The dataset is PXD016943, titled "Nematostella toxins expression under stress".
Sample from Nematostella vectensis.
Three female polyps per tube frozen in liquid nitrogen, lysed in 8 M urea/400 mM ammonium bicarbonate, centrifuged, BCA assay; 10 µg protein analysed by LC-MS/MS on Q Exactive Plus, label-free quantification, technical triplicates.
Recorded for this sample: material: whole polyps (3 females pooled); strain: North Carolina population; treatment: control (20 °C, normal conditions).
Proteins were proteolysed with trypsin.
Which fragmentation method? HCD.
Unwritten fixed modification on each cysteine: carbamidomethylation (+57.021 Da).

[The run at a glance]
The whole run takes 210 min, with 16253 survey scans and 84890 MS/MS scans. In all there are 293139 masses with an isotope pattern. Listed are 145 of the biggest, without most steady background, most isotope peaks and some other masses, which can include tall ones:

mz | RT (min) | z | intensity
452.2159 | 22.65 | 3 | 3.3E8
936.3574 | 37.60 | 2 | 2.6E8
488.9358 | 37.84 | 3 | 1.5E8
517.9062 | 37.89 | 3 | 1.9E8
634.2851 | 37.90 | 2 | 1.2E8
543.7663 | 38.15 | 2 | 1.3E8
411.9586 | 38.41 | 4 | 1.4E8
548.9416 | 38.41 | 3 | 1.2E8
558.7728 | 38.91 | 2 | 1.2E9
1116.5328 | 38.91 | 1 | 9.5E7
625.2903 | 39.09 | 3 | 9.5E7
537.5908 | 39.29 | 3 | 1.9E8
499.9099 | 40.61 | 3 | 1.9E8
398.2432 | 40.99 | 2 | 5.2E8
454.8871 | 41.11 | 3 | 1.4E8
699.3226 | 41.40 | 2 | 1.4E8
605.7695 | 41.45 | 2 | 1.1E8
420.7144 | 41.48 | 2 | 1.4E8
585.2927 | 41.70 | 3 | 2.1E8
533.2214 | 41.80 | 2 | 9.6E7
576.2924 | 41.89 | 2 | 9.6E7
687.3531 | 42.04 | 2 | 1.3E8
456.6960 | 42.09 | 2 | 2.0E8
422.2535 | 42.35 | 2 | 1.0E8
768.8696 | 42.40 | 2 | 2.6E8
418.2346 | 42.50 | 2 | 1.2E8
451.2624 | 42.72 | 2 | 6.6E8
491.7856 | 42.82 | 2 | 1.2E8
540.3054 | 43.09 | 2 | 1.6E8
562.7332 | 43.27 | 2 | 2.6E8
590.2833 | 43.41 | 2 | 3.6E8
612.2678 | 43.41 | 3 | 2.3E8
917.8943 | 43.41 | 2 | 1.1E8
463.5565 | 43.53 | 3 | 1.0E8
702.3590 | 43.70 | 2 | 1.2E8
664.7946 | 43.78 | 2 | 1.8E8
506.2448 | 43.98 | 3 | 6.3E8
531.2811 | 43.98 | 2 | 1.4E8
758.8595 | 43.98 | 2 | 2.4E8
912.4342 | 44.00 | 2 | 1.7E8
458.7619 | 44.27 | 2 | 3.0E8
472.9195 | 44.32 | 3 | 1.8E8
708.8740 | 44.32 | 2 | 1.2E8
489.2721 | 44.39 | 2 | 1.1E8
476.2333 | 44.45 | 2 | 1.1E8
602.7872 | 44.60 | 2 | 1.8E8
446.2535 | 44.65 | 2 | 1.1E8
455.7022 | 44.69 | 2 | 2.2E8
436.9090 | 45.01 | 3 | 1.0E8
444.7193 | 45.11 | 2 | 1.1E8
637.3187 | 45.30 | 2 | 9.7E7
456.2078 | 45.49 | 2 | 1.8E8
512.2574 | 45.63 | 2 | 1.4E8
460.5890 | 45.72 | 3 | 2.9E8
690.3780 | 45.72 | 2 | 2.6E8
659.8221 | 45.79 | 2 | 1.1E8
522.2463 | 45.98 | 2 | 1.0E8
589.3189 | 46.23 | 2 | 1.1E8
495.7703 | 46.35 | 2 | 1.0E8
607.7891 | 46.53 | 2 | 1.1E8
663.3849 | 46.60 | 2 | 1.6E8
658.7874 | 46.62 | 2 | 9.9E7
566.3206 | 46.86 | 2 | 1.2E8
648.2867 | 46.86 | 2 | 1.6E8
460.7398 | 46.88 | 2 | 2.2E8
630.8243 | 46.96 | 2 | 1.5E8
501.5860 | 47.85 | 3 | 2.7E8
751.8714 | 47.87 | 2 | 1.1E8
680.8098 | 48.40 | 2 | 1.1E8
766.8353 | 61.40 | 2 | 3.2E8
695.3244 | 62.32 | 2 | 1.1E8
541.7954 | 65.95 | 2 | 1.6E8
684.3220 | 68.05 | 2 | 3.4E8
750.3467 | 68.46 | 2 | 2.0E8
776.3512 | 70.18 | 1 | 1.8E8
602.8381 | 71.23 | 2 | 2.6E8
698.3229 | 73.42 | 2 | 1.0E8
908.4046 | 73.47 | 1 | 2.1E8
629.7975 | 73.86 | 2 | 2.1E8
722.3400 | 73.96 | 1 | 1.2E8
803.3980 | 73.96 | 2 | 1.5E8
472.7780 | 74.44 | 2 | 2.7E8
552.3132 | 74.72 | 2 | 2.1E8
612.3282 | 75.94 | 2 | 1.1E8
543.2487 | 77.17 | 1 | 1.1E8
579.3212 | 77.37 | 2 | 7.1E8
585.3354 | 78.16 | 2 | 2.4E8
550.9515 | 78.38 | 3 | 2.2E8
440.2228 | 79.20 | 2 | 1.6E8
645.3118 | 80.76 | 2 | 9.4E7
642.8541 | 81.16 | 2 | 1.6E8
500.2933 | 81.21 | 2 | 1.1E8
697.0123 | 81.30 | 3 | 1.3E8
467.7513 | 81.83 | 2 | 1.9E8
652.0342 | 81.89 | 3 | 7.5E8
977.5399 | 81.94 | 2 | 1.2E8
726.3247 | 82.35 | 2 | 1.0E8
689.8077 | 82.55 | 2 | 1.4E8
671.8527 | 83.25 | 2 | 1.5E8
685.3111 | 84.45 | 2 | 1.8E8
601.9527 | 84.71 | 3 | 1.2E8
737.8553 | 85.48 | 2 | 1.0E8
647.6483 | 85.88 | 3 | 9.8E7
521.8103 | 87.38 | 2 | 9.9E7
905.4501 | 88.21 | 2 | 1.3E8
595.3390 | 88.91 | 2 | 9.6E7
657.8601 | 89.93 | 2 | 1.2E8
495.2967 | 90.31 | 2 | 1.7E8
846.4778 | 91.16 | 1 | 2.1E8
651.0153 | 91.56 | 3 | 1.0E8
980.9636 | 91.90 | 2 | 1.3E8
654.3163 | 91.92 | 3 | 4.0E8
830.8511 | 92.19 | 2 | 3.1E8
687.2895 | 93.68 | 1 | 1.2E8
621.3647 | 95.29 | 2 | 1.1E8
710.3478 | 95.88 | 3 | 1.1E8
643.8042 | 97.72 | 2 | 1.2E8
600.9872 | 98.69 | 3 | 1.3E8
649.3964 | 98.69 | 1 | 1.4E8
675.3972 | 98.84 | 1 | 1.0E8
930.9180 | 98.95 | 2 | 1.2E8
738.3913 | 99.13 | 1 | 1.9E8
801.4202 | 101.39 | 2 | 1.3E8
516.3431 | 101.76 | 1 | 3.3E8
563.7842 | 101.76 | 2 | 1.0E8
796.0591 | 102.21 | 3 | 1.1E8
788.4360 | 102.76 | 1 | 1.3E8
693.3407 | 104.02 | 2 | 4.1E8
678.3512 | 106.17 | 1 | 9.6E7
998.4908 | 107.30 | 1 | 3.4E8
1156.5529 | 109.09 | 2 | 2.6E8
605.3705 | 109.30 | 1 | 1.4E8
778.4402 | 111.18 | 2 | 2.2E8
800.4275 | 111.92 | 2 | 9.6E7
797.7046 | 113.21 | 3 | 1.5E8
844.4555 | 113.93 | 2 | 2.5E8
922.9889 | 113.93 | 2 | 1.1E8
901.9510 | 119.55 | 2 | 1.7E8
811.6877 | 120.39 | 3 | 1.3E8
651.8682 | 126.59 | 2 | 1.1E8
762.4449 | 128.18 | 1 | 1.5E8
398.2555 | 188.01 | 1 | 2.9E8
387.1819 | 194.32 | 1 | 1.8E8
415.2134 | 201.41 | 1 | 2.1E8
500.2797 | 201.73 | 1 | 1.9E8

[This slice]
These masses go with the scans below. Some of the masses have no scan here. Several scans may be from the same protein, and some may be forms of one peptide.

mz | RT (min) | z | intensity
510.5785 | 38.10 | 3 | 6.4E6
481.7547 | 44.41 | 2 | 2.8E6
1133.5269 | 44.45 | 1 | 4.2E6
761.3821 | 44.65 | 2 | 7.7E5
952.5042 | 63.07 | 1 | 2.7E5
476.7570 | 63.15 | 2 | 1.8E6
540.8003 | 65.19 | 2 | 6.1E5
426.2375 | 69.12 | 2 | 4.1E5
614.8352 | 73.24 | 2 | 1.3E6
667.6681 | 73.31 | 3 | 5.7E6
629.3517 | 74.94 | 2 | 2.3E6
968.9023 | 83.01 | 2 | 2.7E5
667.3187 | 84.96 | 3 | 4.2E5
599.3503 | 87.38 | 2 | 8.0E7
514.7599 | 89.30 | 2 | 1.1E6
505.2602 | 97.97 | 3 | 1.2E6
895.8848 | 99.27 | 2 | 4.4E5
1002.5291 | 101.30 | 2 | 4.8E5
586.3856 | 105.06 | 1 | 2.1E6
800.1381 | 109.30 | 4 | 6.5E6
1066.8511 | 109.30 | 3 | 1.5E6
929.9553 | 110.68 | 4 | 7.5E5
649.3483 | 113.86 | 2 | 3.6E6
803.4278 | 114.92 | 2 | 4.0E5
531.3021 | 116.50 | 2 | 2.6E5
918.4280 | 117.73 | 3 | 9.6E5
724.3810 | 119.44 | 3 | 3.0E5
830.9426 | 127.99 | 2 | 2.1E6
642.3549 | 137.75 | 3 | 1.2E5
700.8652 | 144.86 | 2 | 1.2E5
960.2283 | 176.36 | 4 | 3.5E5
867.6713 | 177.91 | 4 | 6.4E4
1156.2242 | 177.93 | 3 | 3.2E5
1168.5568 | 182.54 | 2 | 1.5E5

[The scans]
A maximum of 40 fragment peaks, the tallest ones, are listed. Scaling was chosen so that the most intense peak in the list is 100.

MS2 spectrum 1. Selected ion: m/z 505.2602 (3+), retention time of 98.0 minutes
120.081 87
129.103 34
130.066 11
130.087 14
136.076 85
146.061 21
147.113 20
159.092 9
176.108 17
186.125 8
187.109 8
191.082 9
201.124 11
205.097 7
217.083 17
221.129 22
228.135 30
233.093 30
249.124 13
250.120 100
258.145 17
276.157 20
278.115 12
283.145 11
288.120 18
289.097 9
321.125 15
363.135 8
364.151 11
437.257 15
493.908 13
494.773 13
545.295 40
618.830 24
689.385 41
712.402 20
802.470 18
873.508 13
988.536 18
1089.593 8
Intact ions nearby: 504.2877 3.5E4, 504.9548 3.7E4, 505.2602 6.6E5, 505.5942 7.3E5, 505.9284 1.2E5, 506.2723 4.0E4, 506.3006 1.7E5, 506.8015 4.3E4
Peak labels: 147.113 (y1+), 276.157 (y2+), 689.385 (y6+), 802.470 (y7+), 873.508 (y8+), 437.257 (y8++), 988.536 (y9+), 494.773 (y9++), 1089.593 (y10+), 545.295 (y10++), 618.830 (y11++), 278.115 (b2+), 129.103 (y1-H2O+), 130.087 (y1-NH3+), 258.145 (y2-H2O+), 250.120 (a2+), 186.125 (internal GK), 217.083 (internal TD), 221.129 (internal FT-CO), 249.124 (internal FT), 288.120 (internal TDA), 364.151 (internal FTD), 120.081 (imm F), 136.076 (imm Y)
Plausible peptides:
* NYFTDALGKVEEK	0.99

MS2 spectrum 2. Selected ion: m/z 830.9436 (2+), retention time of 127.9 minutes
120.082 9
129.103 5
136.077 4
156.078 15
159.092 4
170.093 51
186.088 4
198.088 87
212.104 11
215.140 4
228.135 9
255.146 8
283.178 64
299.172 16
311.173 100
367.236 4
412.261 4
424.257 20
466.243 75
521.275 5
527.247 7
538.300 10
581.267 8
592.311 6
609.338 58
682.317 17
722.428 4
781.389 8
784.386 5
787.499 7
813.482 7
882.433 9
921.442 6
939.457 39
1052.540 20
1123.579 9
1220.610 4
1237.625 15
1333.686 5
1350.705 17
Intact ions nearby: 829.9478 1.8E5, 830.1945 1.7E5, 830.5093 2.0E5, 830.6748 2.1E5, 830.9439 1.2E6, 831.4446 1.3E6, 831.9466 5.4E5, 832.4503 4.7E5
Peak labels: 538.300 (y4+), 609.338 (y5+), 722.428 (y6+), 882.433 (b8+), 939.457 (b9+), 1052.540 (b10+), 1123.579 (b11+), 521.275 (y4-NH3+), 592.311 (y5-NH3+), 921.442 (b9-H2O+), 299.172 (internal QGL), 120.082 (imm F), 136.077 (imm Y)
Plausible peptides:
* ISGFSVYQGLAYTRV	0.25

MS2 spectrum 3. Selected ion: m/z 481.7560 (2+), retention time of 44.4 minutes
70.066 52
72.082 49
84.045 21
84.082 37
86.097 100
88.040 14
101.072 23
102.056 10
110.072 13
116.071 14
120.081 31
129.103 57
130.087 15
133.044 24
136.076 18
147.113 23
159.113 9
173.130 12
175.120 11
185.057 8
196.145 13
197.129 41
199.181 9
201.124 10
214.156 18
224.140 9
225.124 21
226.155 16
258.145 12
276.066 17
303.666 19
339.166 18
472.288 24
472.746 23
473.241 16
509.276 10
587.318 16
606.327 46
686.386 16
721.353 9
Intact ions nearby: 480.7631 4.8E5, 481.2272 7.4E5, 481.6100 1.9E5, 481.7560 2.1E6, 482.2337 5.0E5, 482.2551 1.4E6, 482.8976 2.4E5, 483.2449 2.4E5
Peak labels: 147.113 (y1+), 509.276 (y4+), 606.327 (y5+), 303.666 (y5++), 721.353 (y6+), 129.103 (y1-H2O+), 130.087 (y1-NH3+), 258.145 (y2-NH3+), 224.140 (b2-H2O+), 225.124 (b2-NH3+), 339.166 (b3-H2O+), 101.072 (a1+), 214.156 (a2+), 472.746 (precursor-H2O++), 473.241 (precursor-NH3++), 70.066 (imm P), 84.045 (imm Q-NH3), 84.082 (imm K-NH3), 86.097 (imm L/I), 88.040 (imm D), 120.081 (imm F)
Plausible peptides:
* QLDPSFQK	0.99

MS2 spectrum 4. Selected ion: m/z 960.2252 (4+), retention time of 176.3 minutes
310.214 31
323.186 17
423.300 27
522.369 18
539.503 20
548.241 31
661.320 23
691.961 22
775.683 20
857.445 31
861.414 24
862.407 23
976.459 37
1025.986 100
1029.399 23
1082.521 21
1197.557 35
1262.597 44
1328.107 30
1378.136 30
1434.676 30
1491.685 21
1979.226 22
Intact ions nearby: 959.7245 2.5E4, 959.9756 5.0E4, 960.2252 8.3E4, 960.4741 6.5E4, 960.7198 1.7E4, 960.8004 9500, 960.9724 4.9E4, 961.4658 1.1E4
Peak labels: 1491.685 (y12+), 861.414 (y14++), 976.459 (y16++), 1025.986 (y17++), 1082.521 (y18++), 1197.557 (y20++), 548.241 (b5+), 661.320 (b6+), 857.445 (b8+), 310.214 (internal LPV), 423.300 (internal LPVL), 522.369 (internal PVLLV)
Plausible peptides:
* LDSTMLPVLLVMEDDIVETETQDTQEMVDRLEK selected as M+2	0.90

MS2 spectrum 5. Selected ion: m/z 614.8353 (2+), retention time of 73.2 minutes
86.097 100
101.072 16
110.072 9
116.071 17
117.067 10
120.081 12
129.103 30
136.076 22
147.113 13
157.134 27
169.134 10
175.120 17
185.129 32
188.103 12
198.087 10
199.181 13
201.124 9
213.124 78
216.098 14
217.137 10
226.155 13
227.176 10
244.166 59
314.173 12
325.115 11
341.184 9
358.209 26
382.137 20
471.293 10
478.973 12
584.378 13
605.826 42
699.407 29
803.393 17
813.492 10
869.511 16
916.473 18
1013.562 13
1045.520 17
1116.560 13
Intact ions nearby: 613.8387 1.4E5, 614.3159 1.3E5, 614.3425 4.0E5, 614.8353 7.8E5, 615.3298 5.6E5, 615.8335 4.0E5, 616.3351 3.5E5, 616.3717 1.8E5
Peak labels: 147.113 (y1+), 244.166 (y2+), 358.209 (y3+), 471.293 (y4+), 584.378 (y5+), 699.407 (y6+), 869.511 (y8+), 1013.562 (y10+), 216.098 (b2+), 129.103 (y1-H2O+), 226.155 (y2-H2O+), 341.184 (y3-NH3+), 198.087 (b2-H2O+), 101.072 (a1+), 188.103 (a2+), 605.826 (precursor-H2O++), 199.181 (internal LI-CO), 227.176 (internal LI), 86.097 (imm L/I)
Plausible peptides:
* QSGSGLDLINPK	0.99

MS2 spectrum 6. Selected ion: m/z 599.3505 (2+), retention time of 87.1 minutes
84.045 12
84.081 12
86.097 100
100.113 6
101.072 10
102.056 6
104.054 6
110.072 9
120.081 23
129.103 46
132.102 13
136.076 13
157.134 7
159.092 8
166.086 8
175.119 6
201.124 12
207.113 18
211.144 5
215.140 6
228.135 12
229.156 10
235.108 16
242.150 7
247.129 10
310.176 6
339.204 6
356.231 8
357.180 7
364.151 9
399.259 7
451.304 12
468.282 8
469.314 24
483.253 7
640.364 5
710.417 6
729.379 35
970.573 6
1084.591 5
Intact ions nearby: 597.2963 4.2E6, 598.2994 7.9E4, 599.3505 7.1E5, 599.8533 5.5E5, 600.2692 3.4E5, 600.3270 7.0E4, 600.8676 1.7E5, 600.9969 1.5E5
Peak labels: nothing assigned
Plausible peptides: no peptide assigned

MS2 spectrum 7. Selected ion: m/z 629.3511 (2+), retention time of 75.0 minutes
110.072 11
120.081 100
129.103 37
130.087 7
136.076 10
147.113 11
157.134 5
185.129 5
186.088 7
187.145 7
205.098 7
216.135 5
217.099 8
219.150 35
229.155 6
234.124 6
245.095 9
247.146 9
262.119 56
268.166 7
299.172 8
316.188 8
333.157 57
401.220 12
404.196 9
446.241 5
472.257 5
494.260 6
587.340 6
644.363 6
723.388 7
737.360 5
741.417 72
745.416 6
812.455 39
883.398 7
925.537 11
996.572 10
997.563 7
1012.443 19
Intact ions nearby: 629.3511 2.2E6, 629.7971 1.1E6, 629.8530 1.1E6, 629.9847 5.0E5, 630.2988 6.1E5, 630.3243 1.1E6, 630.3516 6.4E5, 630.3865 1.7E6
Peak labels: 147.113 (y1+), 587.340 (y5+), 644.363 (y6+), 741.417 (y7+), 812.455 (y8+), 925.537 (y9+), 996.572 (y10+), 262.119 (b2+), 333.157 (b3+), 446.241 (b4+), 129.103 (y1-H2O+), 130.087 (y1-NH3+), 245.095 (b2-NH3+), 234.124 (a2+), 157.134 (internal AI-CO), 185.129 (internal AI), 186.088 (internal NA), 268.166 (internal GPI), 299.172 (internal NAI), 494.260 (internal PGPIE), 120.081 (imm F)
Plausible peptides:
* FNAIAPGPIETK	0.99

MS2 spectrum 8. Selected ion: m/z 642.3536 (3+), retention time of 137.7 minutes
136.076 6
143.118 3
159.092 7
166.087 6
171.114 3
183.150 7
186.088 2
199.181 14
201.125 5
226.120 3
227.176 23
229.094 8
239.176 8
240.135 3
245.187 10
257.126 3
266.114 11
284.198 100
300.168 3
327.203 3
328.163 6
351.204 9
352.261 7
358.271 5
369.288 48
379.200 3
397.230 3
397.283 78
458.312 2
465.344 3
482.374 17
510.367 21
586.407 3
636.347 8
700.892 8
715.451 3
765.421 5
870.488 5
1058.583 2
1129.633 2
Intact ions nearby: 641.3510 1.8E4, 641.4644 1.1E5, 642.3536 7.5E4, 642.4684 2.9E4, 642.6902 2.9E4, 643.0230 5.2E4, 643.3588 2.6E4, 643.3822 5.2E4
Peak labels: 458.312 (y4+), 586.407 (y5+), 715.451 (y6+), 1058.583 (y9+), 1129.633 (y10+), 700.892 (y13++), 765.421 (y14++), 870.488 (y16++), 186.088 (b2+), 266.114 (b3-NH3+), 379.200 (b4-NH3+), 636.347 (precursor-H2O+++)
Plausible peptides:
* QGPLEATVADEVEKLLGR	0.90

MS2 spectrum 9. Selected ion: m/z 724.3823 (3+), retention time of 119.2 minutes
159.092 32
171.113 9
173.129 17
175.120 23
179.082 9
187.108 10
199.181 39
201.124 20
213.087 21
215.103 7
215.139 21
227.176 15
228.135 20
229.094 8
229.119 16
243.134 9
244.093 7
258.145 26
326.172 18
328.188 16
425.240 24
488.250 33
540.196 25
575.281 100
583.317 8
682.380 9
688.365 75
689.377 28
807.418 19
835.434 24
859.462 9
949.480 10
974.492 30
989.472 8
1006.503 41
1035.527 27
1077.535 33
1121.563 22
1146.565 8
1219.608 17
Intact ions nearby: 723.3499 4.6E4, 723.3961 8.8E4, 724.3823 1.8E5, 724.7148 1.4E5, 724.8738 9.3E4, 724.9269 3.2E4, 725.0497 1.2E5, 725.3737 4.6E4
Peak labels: 175.120 (y1+), 488.250 (y4+), 575.281 (y5+), 688.365 (y6+), 835.434 (y7+), 949.480 (y8+), 1006.503 (y9+), 1077.535 (y10+), 258.145 (b3+), 583.317 (b6+), 682.380 (b7+), 989.472 (y9-NH3+), 171.113 (internal GL), 173.129 (internal IS-CO), 201.124 (internal IS), 213.087 (internal PD), 228.135 (internal IN), 229.094 (internal NN), 229.119 (internal DI), 326.172 (internal LPD), 328.188 (internal DIV), 425.240 (internal PDIV)
Plausible peptides:
* SGLPDIVINNAAGNFISPSER	0.99

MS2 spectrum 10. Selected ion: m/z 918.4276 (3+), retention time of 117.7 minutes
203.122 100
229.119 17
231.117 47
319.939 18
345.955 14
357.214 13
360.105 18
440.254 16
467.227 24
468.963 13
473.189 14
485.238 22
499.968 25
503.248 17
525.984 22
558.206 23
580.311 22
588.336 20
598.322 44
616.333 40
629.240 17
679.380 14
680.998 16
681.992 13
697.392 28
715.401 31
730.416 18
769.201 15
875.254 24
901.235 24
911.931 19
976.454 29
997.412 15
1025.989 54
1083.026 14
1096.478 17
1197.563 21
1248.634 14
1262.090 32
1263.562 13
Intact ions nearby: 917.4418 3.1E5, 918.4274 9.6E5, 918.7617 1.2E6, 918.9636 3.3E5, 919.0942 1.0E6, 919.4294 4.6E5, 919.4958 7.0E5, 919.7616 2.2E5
Peak labels: 1248.634 (y10+), 911.931 (y15++), 976.454 (y16++), 1025.989 (y17++), 1197.563 (y20++), 1262.090 (y21++), 231.117 (b2+), 203.122 (a2+), 360.105 (internal EDD), 473.189 (internal EDDI)
Plausible peptides:
* VMEDDIVETETQDTQEMVDRLEK	0.90

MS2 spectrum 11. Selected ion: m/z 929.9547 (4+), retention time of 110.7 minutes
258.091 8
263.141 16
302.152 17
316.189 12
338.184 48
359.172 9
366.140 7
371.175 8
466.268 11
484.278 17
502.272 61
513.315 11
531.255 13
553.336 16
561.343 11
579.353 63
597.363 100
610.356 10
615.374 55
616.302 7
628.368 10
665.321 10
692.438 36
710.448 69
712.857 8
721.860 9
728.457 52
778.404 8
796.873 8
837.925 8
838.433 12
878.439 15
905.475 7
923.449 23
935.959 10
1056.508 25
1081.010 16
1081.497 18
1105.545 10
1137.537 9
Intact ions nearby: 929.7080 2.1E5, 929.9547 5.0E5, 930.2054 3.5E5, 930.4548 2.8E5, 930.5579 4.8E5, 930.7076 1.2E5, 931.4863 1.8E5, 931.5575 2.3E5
Peak labels: 338.184 (y2+), 878.439 (y7+), 796.873 (y13++), 923.449 (y16++), 1081.010 (y19++), 1137.537 (y20++), 263.141 (b2+), 665.321 (b11++), 721.860 (b12++), 778.404 (b13++), 935.959 (b16++), 502.272 (b4-H2O+), 712.857 (b12-H2O++)
Plausible peptides:
* VYEKELEHVDSLLGEEPGVYLEGDHPTINDYR selected as M+1	0.90

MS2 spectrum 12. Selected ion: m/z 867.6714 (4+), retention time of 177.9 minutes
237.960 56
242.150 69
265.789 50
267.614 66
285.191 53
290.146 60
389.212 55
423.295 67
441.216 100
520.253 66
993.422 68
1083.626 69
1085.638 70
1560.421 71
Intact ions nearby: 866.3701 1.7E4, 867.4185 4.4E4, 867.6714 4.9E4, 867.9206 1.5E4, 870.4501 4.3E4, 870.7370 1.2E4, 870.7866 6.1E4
Peak labels: 290.146 (y2+), 389.212 (y3+), 520.253 (y4+), 993.422 (y8+), 1083.626 (b10+), 423.295 (internal LPVL)
Plausible peptides:
* LDSTMLPVLLVMEDDIVETETQDTQEMVDR selected as M+2	0.60

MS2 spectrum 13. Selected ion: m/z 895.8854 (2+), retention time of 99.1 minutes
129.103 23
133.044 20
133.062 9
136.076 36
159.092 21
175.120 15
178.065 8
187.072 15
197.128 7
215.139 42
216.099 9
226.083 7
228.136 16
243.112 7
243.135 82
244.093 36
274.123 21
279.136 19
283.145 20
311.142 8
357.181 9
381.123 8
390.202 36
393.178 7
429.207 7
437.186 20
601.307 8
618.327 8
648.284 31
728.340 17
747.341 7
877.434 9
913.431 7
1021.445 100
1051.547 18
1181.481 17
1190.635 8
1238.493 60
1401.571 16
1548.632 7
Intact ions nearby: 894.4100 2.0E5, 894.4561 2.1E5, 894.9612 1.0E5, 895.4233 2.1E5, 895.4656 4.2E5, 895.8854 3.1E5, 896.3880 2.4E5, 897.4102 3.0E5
Peak labels: 175.120 (y1+), 648.284 (y5+), 1021.445 (y8+), 1181.481 (y9+), 1238.493 (y10+), 1401.571 (y11+), 1548.632 (y12+), 243.135 (b2+), 390.202 (b3+), 215.139 (a2+), 283.145 (internal FY-CO), 311.142 (internal FY), 381.123 (internal YGC), 133.044 (imm C(cam)), 136.076 (imm Y)
Plausible peptides:
* IEFYGCPFECESPR	0.99

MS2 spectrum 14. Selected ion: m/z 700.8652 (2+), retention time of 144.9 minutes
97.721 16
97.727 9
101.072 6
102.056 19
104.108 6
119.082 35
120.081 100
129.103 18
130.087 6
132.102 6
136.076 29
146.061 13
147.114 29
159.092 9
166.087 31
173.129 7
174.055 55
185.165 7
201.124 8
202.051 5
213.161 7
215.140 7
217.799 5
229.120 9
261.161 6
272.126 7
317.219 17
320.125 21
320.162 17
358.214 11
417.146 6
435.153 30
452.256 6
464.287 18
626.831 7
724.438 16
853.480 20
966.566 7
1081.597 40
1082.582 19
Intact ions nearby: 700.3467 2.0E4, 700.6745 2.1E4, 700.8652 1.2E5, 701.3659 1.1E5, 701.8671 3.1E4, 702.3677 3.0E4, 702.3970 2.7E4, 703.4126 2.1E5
Peak labels: nothing assigned
Plausible peptides: no peptide assigned

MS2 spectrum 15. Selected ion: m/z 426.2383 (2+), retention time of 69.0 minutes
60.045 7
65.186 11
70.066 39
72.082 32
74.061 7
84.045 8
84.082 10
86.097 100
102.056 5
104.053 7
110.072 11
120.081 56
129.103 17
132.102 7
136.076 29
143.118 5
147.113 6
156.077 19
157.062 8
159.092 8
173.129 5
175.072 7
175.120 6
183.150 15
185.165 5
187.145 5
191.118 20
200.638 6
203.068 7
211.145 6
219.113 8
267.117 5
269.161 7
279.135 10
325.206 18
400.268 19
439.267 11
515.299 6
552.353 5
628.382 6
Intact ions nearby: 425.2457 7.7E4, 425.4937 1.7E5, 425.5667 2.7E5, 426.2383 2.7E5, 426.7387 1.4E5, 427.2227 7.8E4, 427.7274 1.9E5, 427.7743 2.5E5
Peak labels: 156.077 (y1+), 269.161 (y2+), 439.267 (y4+), 552.353 (y5+), 325.206 (y6++), 203.068 (b2+), 60.045 (a1+), 175.072 (a2+), 183.150 (internal PI-CO), 211.145 (internal PI), 70.066 (imm P), 72.082 (imm V), 86.097 (imm L/I), 110.072 (imm H)
Plausible peptides:
* SDPIAVLH	0.80

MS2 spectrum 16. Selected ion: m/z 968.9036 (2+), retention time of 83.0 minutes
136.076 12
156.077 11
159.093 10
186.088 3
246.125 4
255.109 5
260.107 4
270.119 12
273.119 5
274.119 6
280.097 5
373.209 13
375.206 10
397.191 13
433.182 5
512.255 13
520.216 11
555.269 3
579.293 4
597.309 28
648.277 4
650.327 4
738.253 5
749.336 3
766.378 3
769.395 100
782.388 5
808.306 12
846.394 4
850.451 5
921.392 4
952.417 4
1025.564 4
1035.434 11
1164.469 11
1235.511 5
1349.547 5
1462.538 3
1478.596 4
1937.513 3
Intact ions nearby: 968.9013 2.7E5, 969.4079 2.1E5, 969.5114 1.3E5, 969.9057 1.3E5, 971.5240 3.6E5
Peak labels: 156.077 (y1+), 270.119 (y3+), 433.182 (y4+), 520.216 (y5+), 648.277 (y6+), 808.306 (y7+), 921.392 (y8+), 1035.434 (y9+), 1164.469 (y10+), 1235.511 (y11+), 1349.547 (y12+), 1478.596 (y13+), 186.088 (b2+), 273.119 (b3+), 255.109 (b3-H2O+), 136.076 (imm Y), 159.093 (imm W)
Plausible peptides:
* GQSWENAENLCQSYGGH	0.99

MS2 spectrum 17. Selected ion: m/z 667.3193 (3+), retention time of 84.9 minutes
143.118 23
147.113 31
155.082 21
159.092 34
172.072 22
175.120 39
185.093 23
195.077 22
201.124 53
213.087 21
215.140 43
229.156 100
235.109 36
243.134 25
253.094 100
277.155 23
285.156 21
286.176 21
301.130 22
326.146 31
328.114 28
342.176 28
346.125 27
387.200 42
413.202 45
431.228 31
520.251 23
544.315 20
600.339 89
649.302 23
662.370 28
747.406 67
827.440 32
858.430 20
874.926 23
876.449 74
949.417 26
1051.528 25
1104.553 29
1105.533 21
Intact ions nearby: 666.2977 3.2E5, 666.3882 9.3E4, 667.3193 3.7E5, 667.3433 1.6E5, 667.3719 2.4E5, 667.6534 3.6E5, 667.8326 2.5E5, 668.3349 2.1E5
Peak labels: 175.120 (y1+), 387.200 (y3+), 662.370 (y5+), 1051.528 (y8+), 253.094 (b2+), 520.251 (b5+), 949.417 (b8+), 159.092 (imm W)
Plausible peptides:
* HDPGLWENPYEFKPDR	0.90

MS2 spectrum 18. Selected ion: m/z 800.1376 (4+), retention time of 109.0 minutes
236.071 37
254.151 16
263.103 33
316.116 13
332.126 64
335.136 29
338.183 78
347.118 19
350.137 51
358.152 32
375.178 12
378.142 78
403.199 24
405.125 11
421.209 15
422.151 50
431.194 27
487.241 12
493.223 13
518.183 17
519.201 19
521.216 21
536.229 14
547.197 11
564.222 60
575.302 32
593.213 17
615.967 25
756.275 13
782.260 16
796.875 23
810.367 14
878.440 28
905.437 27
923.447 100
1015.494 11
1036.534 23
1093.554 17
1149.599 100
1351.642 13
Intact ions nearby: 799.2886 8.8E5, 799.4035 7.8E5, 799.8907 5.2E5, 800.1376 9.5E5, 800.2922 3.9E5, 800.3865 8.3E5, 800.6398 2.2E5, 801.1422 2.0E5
Peak labels: 338.183 (y2+), 878.440 (y7+), 1015.494 (y8+), 796.875 (y13++), 615.967 (y16+++), 810.367 (b7+), 923.447 (b8+), 1036.534 (b9+), 1093.554 (b10+), 1351.642 (b12+), 905.437 (b8-H2O+), 254.151 (internal PGV), 316.116 (internal GEE)
Plausible peptides:
* ELEHVDSLLGEEPGVYLEGDHPTINDYR selected as M+1	0.90

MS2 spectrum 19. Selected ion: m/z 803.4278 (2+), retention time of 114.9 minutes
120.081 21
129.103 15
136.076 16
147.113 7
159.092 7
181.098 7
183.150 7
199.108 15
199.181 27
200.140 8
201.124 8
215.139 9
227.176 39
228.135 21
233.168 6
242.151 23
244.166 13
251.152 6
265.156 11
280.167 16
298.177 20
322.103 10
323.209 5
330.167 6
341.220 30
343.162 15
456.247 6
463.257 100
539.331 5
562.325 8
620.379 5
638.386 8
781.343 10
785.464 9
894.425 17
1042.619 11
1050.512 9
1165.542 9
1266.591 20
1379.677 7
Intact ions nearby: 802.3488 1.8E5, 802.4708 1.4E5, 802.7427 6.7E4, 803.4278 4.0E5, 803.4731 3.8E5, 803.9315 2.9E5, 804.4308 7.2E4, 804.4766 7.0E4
Peak labels: 147.113 (y1+), 781.343 (y7+), 894.425 (y8+), 1050.512 (y10+), 1165.542 (y11+), 1266.591 (y12+), 1379.677 (y13+), 227.176 (b2+), 129.103 (y1-H2O+), 199.181 (a2+), 330.167 (internal ITD)
Plausible peptides:
* LLITDGVLSDMEATK	0.99

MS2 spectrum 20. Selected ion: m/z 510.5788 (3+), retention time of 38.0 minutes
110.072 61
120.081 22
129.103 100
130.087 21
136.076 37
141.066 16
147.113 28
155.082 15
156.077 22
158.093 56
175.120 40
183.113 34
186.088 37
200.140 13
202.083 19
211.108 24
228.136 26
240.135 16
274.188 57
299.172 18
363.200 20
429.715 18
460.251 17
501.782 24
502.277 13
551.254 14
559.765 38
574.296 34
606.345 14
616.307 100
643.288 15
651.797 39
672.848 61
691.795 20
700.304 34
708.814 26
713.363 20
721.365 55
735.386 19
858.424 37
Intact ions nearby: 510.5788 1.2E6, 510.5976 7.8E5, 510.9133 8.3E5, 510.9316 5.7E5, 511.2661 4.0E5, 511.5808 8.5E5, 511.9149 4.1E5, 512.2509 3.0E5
Peak labels: 175.120 (y1+), 274.188 (y2+), 460.251 (y4+), 574.296 (y5+), 721.365 (y6+), 858.424 (y7+), 429.715 (y7++), 551.254 (y9++), 651.797 (y11++), 708.814 (y12++), 228.136 (b2+), 158.093 (y1-NH3+), 643.288 (y11-NH3++), 700.304 (y12-NH3++), 211.108 (b2-NH3+), 200.140 (a2+), 202.083 (internal NS), 110.072 (imm H), 120.081 (imm F)
Plausible peptides:
* LNSNNEHFNGEVR	0.99

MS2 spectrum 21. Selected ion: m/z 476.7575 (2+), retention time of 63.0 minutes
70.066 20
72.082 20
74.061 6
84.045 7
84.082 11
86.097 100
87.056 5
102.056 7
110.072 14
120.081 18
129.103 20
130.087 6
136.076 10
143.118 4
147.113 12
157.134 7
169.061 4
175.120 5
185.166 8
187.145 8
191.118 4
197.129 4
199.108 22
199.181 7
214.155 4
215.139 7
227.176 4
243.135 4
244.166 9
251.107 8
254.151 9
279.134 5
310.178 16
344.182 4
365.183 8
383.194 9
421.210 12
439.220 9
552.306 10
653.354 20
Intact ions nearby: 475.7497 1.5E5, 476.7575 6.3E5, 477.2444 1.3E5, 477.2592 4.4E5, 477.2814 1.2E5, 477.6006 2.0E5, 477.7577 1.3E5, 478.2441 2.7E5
Peak labels: 147.113 (y1+), 310.178 (y2+), 439.220 (y3+), 552.306 (y4+), 653.354 (y5+), 129.103 (y1-H2O+), 130.087 (y1-NH3+), 421.210 (y3-H2O+), 169.061 (b2-H2O+), 383.194 (b4-H2O+), 102.056 (a1+), 187.145 (internal IT-CO), 197.129 (internal IT-H2O), 215.139 (internal IT), 243.135 (internal IE), 344.182 (internal TIE), 74.061 (imm T), 84.045 (imm E-H2O), 84.082 (imm K-NH3), 86.097 (imm L/I), 136.076 (imm Y)
Plausible peptides:
* EGITIEYK	0.99

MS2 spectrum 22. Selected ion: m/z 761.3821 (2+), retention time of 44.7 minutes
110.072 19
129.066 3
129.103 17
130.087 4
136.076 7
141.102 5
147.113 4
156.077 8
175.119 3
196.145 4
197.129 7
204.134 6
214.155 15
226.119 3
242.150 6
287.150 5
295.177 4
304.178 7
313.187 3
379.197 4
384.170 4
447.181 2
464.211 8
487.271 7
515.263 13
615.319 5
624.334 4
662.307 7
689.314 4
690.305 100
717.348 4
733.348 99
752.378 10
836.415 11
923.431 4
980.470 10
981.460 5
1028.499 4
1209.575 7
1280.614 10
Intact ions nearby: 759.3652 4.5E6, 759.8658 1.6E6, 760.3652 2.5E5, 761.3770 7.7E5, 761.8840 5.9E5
Peak labels: 147.113 (y1+), 624.334 (y6+), 836.415 (y8+), 980.470 (y10+), 1209.575 (y12+), 1280.614 (y13+), 242.150 (b2+), 313.187 (b3+), 129.103 (y1-H2O+), 130.087 (y1-NH3+), 295.177 (b3-H2O+), 214.155 (a2+), 752.378 (precursor-H2O++), 136.076 (imm Y)
Plausible peptides:
* QIATQGSPDGTGYVK	0.90

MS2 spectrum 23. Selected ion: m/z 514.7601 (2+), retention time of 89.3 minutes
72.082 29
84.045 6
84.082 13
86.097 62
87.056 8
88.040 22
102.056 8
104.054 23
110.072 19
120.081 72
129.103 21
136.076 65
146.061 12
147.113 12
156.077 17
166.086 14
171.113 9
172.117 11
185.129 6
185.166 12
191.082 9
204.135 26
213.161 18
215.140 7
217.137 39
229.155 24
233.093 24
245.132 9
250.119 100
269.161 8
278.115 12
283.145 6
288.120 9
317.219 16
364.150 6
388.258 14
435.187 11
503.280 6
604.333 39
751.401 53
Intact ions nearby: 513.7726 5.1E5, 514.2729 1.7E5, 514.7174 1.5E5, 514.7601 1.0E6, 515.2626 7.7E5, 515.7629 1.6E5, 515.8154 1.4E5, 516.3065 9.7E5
Relative to scan 1, this peptide measures about 485.25 Da lighter. The peaks in common include scan 1's b2+ and y1+. Shifted by that mass: that scan's y6+ to 204.135 (y2+ here), y7+ to 317.219 (y3+ here), y8+ to 388.258 (y4+ here), y9+ to 503.280 (y5+ here), y10+ to 604.333 (y6+ here).
Peak labels: 147.113 (y1+), 204.135 (y2+), 317.219 (y3+), 388.258 (y4+), 503.280 (y5+), 604.333 (y6+), 751.401 (y7+), 278.115 (b2+), 129.103 (y1-H2O+), 87.056 (a1+), 250.119 (a2+), 171.113 (internal LG), 185.129 (internal AL), 288.120 (internal TDA), 364.150 (internal FTD), 435.187 (internal FTDA), 84.082 (imm K-NH3), 86.097 (imm L/I), 88.040 (imm D), 120.081 (imm F), 136.076 (imm Y)
Plausible peptides:
* NYFTDALGK	0.99

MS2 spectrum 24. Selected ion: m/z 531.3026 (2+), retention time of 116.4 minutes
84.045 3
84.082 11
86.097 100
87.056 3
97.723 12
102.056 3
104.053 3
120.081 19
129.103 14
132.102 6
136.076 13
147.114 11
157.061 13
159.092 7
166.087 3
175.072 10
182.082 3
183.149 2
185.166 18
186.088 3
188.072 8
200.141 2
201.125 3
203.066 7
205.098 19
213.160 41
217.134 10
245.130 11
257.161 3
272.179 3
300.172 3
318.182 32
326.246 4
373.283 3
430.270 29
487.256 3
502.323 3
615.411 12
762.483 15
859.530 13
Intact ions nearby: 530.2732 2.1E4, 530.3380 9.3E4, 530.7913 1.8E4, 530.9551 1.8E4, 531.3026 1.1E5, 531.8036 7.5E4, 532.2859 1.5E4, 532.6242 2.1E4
Peak labels: 147.114 (y1+), 373.283 (y3+), 502.323 (y4+), 615.411 (y5+), 762.483 (y6+), 859.530 (y7+), 430.270 (y7++), 203.066 (b2+), 129.103 (y1-H2O+), 175.072 (a2+), 217.134 (internal PF-CO), 245.130 (internal PF), 487.256 (internal PFLE), 84.045 (imm E-H2O), 84.082 (imm K-NH3), 86.097 (imm L/I), 102.056 (imm E), 120.081 (imm F)
Plausible peptides:
* SDPFLELLK	0.99

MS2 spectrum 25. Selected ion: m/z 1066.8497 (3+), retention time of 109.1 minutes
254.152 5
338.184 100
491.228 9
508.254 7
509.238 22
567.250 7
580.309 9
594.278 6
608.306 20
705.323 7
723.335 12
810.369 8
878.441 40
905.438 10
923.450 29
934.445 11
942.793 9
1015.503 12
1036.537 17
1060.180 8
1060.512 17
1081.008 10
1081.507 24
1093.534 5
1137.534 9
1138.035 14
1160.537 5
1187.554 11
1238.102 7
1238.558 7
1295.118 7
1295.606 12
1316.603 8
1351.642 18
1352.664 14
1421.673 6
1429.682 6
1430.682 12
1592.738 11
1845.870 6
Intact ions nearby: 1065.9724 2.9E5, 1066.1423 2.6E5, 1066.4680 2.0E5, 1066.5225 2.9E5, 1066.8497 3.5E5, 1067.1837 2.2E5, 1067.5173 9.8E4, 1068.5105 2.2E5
Peak labels: 338.184 (y2+), 567.250 (y4+), 878.441 (y7+), 1015.503 (y8+), 508.254 (y8++), 1187.554 (y10+), 594.278 (y10++), 1316.603 (y11+), 1429.682 (y12+), 1592.738 (y13+), 1845.870 (y16+), 1081.008 (y19++), 1137.534 (y20++), 1295.118 (y23++), 509.238 (b4+), 608.306 (b5+), 723.335 (b6+), 810.369 (b7+), 923.450 (b8+), 1036.537 (b9+), 1351.642 (b12+), 491.228 (b4-H2O+), 705.323 (b6-H2O+), 905.438 (b8-H2O+), 1430.682 (b13-H2O+), 1421.673 (b26-NH3++), 580.309 (a5+), 1060.180 (precursor-H2O+++), 1060.512 (precursor-NH3+++), 254.152 (internal PGV), 1081.507 (y19++ iso1), 1138.035 (y20++ iso1)
Plausible peptides:
* ELEHVDSLLGEEPGVYLEGDHPTINDYR selected as M+2	0.99

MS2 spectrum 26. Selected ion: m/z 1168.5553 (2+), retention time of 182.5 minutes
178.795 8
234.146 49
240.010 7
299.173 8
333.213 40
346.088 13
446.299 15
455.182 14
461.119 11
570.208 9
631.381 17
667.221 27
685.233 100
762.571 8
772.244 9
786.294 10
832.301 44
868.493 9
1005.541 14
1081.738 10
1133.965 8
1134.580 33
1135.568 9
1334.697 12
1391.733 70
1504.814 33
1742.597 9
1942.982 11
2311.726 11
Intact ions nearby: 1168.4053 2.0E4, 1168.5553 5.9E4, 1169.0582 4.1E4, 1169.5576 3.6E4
Peak labels: 234.146 (y2+), 333.213 (y3+), 446.299 (y4+), 631.381 (y6+), 1005.541 (y9+), 1134.580 (y10+), 1334.697 (y12+), 1391.733 (y13+), 1504.814 (y14+), 455.182 (b4+), 570.208 (b5+), 685.233 (b6+), 832.301 (b7+), 667.221 (b6-H2O+), 299.173 (internal LGQ), 346.088 (internal DDD), 461.119 (internal DDDD)
Plausible peptides:
* [-17.0265]-QLDDDDFLGSIECTLGQIVSK	0.99

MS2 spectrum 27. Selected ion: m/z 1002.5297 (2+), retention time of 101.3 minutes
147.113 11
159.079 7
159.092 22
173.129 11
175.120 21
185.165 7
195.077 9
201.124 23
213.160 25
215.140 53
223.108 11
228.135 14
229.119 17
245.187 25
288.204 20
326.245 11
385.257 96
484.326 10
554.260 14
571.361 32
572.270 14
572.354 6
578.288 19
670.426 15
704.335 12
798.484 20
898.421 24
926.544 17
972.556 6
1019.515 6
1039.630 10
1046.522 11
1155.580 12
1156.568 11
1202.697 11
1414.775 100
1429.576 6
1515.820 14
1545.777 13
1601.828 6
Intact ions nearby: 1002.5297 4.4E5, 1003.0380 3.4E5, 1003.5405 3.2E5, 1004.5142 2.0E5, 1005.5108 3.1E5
Peak labels: 175.120 (y1+), 288.204 (y2+), 385.257 (y3+), 484.326 (y4+), 571.361 (y5+), 670.426 (y6+), 798.484 (y7+), 926.544 (y8+), 1039.630 (y9+), 1202.697 (y10+), 1414.775 (y12+), 1515.820 (y13+), 201.124 (b2+), 572.270 (b7-H2O+), 173.129 (a2+), 228.135 (internal QV)
Plausible peptides:
* LSSGGSTPDYLQQVSVPIR	0.99

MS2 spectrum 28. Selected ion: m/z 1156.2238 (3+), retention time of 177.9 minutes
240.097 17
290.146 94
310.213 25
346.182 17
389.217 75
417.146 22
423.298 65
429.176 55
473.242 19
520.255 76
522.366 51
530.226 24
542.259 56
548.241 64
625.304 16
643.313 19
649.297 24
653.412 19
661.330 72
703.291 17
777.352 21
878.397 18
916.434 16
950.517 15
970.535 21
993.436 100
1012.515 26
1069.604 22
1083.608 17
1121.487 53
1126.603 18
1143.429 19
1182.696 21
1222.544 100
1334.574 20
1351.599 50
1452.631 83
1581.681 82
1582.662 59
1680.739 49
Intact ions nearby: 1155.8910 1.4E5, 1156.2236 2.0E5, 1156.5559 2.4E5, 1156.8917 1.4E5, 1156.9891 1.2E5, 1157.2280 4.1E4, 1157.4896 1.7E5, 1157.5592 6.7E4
Peak labels: 290.146 (y2+), 389.217 (y3+), 520.255 (y4+), 649.297 (y5+), 777.352 (y6+), 878.397 (y7+), 993.436 (y8+), 1121.487 (y9+), 1222.544 (y10+), 1351.599 (y11+), 1452.631 (y12+), 1581.681 (y13+), 1680.739 (y14+), 548.241 (b5+), 661.330 (b6+), 970.535 (b9+), 1083.608 (b10+), 1182.696 (b11+), 1334.574 (y11-NH3+), 530.226 (b5-H2O+), 643.313 (b6-H2O+), 310.213 (internal LPV), 346.182 (internal TML), 423.298 (internal LPVL), 473.242 (internal LVME), 522.366 (internal PVLLV), 653.412 (internal PVLLVM)
Plausible peptides:
* LDSTMLPVLLVMEDDIVETETQDTQEMVDR selected as M+1	0.99

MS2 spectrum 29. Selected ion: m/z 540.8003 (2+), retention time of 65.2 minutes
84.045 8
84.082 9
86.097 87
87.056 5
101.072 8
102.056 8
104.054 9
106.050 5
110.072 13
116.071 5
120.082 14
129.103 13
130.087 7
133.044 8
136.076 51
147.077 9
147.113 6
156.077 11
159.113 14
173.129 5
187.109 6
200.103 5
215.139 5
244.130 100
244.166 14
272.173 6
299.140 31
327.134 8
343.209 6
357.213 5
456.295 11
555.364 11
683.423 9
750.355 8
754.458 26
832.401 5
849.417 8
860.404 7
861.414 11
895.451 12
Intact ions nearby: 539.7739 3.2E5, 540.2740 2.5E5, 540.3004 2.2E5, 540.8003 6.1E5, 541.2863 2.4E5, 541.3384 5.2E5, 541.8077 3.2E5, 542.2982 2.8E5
Peak labels: 272.173 (y2+), 343.209 (y3+), 456.295 (y4+), 555.364 (y5+), 683.423 (y6+), 754.458 (y7+), 327.134 (b2+), 299.140 (a2+), 200.103 (internal AQ), 84.045 (imm Q-NH3), 86.097 (imm L/I), 101.072 (imm Q), 136.076 (imm Y)
Plausible peptides:
* YYAQVLAPR	0.99

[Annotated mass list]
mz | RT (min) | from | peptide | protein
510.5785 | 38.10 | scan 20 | LNSNNEHFNGEVR | Uncharacterized protein (A7RXK8)
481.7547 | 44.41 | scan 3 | QLDPSFQK | Uncharacterized protein (A7RXK8)
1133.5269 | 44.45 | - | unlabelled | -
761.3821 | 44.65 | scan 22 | QIATQGSPDGTGYVK | Macrophage mannose receptor 1-like (A7RGE1)
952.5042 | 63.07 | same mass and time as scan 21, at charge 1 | EGITIEYK | Uncharacterized protein (A7RXK8)
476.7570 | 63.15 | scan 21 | EGITIEYK | Uncharacterized protein (A7RXK8)
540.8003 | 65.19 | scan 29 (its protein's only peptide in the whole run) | YYAQVLAPR | Uncharacterized protein (A7RPZ3) (rests on one peptide)
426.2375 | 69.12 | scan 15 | SDPIAVLH (uncertain) | Copine-3 (A7S9X6), if the peptide is right
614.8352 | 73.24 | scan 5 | QSGSGLDLINPK | Copine-3 (A7S9X6)
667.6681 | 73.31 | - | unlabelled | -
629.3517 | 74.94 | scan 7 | FNAIAPGPIETK | 2,4-dienoyl-CoA reductase, mitochondrial (A7SLI5)
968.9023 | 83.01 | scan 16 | GQSWENAENLCQSYGGH | Macrophage mannose receptor 1-like (A7RGE1)
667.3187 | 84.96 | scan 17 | HDPGLWENPYEFKPDR | Unspecific monooxygenase (A7RHE7)
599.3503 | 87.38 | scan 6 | unlabelled | -
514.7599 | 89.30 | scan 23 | NYFTDALGK | Receptor expression-enhancing protein (A7SW66)
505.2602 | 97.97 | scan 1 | NYFTDALGKVEEK | Receptor expression-enhancing protein (A7SW66)
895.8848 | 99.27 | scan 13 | IEFYGCPFECESPR | Macrophage mannose receptor 1-like (A7RGE1)
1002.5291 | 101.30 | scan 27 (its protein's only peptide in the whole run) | LSSGGSTPDYLQQVSVPIR | Peptidase S1 domain-containing protein (A7S9K6) (rests on one peptide)
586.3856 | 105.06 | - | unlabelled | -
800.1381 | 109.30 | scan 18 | ELEHVDSLLGEEPGVYLEGDHPTINDYR selected as M+1 | Uncharacterized protein (A7RXK8)
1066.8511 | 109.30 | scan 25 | ELEHVDSLLGEEPGVYLEGDHPTINDYR selected as M+2 | Uncharacterized protein (A7RXK8)
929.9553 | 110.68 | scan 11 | VYEKELEHVDSLLGEEPGVYLEGDHPTINDYR selected as M+1 | Uncharacterized protein (A7RXK8)
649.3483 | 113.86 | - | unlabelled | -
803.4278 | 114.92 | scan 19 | LLITDGVLSDMEATK | Copine-3 (A7S9X6)
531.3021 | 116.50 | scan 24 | SDPFLELLK | Copine-3 (A7S9X6)
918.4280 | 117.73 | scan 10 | VMEDDIVETETQDTQEMVDRLEK | Uncharacterized protein (A7RXK8)
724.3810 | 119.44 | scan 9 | SGLPDIVINNAAGNFISPSER | 2,4-dienoyl-CoA reductase, mitochondrial (A7SLI5)
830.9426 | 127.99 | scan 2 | ISGFSVYQGLAYTRV (only a guess) | Uncharacterized protein (A7RXK8), if the peptide is right
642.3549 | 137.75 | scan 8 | QGPLEATVADEVEKLLGR | Unspecific monooxygenase (A7RHE7)
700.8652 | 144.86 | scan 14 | unlabelled | -
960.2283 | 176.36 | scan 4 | LDSTMLPVLLVMEDDIVETETQDTQEMVDRLEK selected as M+2 | Uncharacterized protein (A7RXK8)
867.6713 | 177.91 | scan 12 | LDSTMLPVLLVMEDDIVETETQDTQEMVDR selected as M+2 (uncertain) | Uncharacterized protein (A7RXK8), if the peptide is right
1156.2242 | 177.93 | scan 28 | LDSTMLPVLLVMEDDIVETETQDTQEMVDR selected as M+1 | Uncharacterized protein (A7RXK8)
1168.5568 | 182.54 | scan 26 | [-17.0265]-QLDDDDFLGSIECTLGQIVSK | Copine-3 (A7S9X6)

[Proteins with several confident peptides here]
- Scans 1 and 23: 2 peptides of Receptor expression-enhancing protein (NEMVEDRAFT_v1g231023, A7SW66). These scans cover residues 23-35 of its 188 residues.
- Scans 3, 4, 10, 11, 18, 20, 21, 25 and 28: 8 peptides of Uncharacterized protein (NEMVEDRAFT_v1g203643, A7RXK8). These scans cover residues 41-48, 56-96, 102-114 and 135-166 of its 642 residues. Scans 2 and 12 may belong here too.
- Scans 5, 19, 24 and 26: 4 peptides of Copine-3 (NEMVEDRAFT_v1g168144, A7S9X6). These scans cover residues 87-107, 156-164, 238-249 and 420-434 of its 535 residues. Scan 15 may belong here too.
- Scans 7 and 9: 2 peptides of 2,4-dienoyl-CoA reductase, mitochondrial (NEMVEDRAFT_v1g235656, A7SLI5). These scans cover residues 132-152 and 232-243 of its 332 residues.
- Scans 8 and 17: 2 peptides of Unspecific monooxygenase (NEMVEDRAFT_v1g197176, A7RHE7). These scans cover residues 156-173 and 421-436 of its 515 residues.
- Scans 13, 16 and 22: 3 peptides of Macrophage mannose receptor 1-like (NEMVEDRAFT_v1g238062, A7RGE1). These scans cover residues 48-64, 1992-2005 and 2211-2225 of its 2512 residues.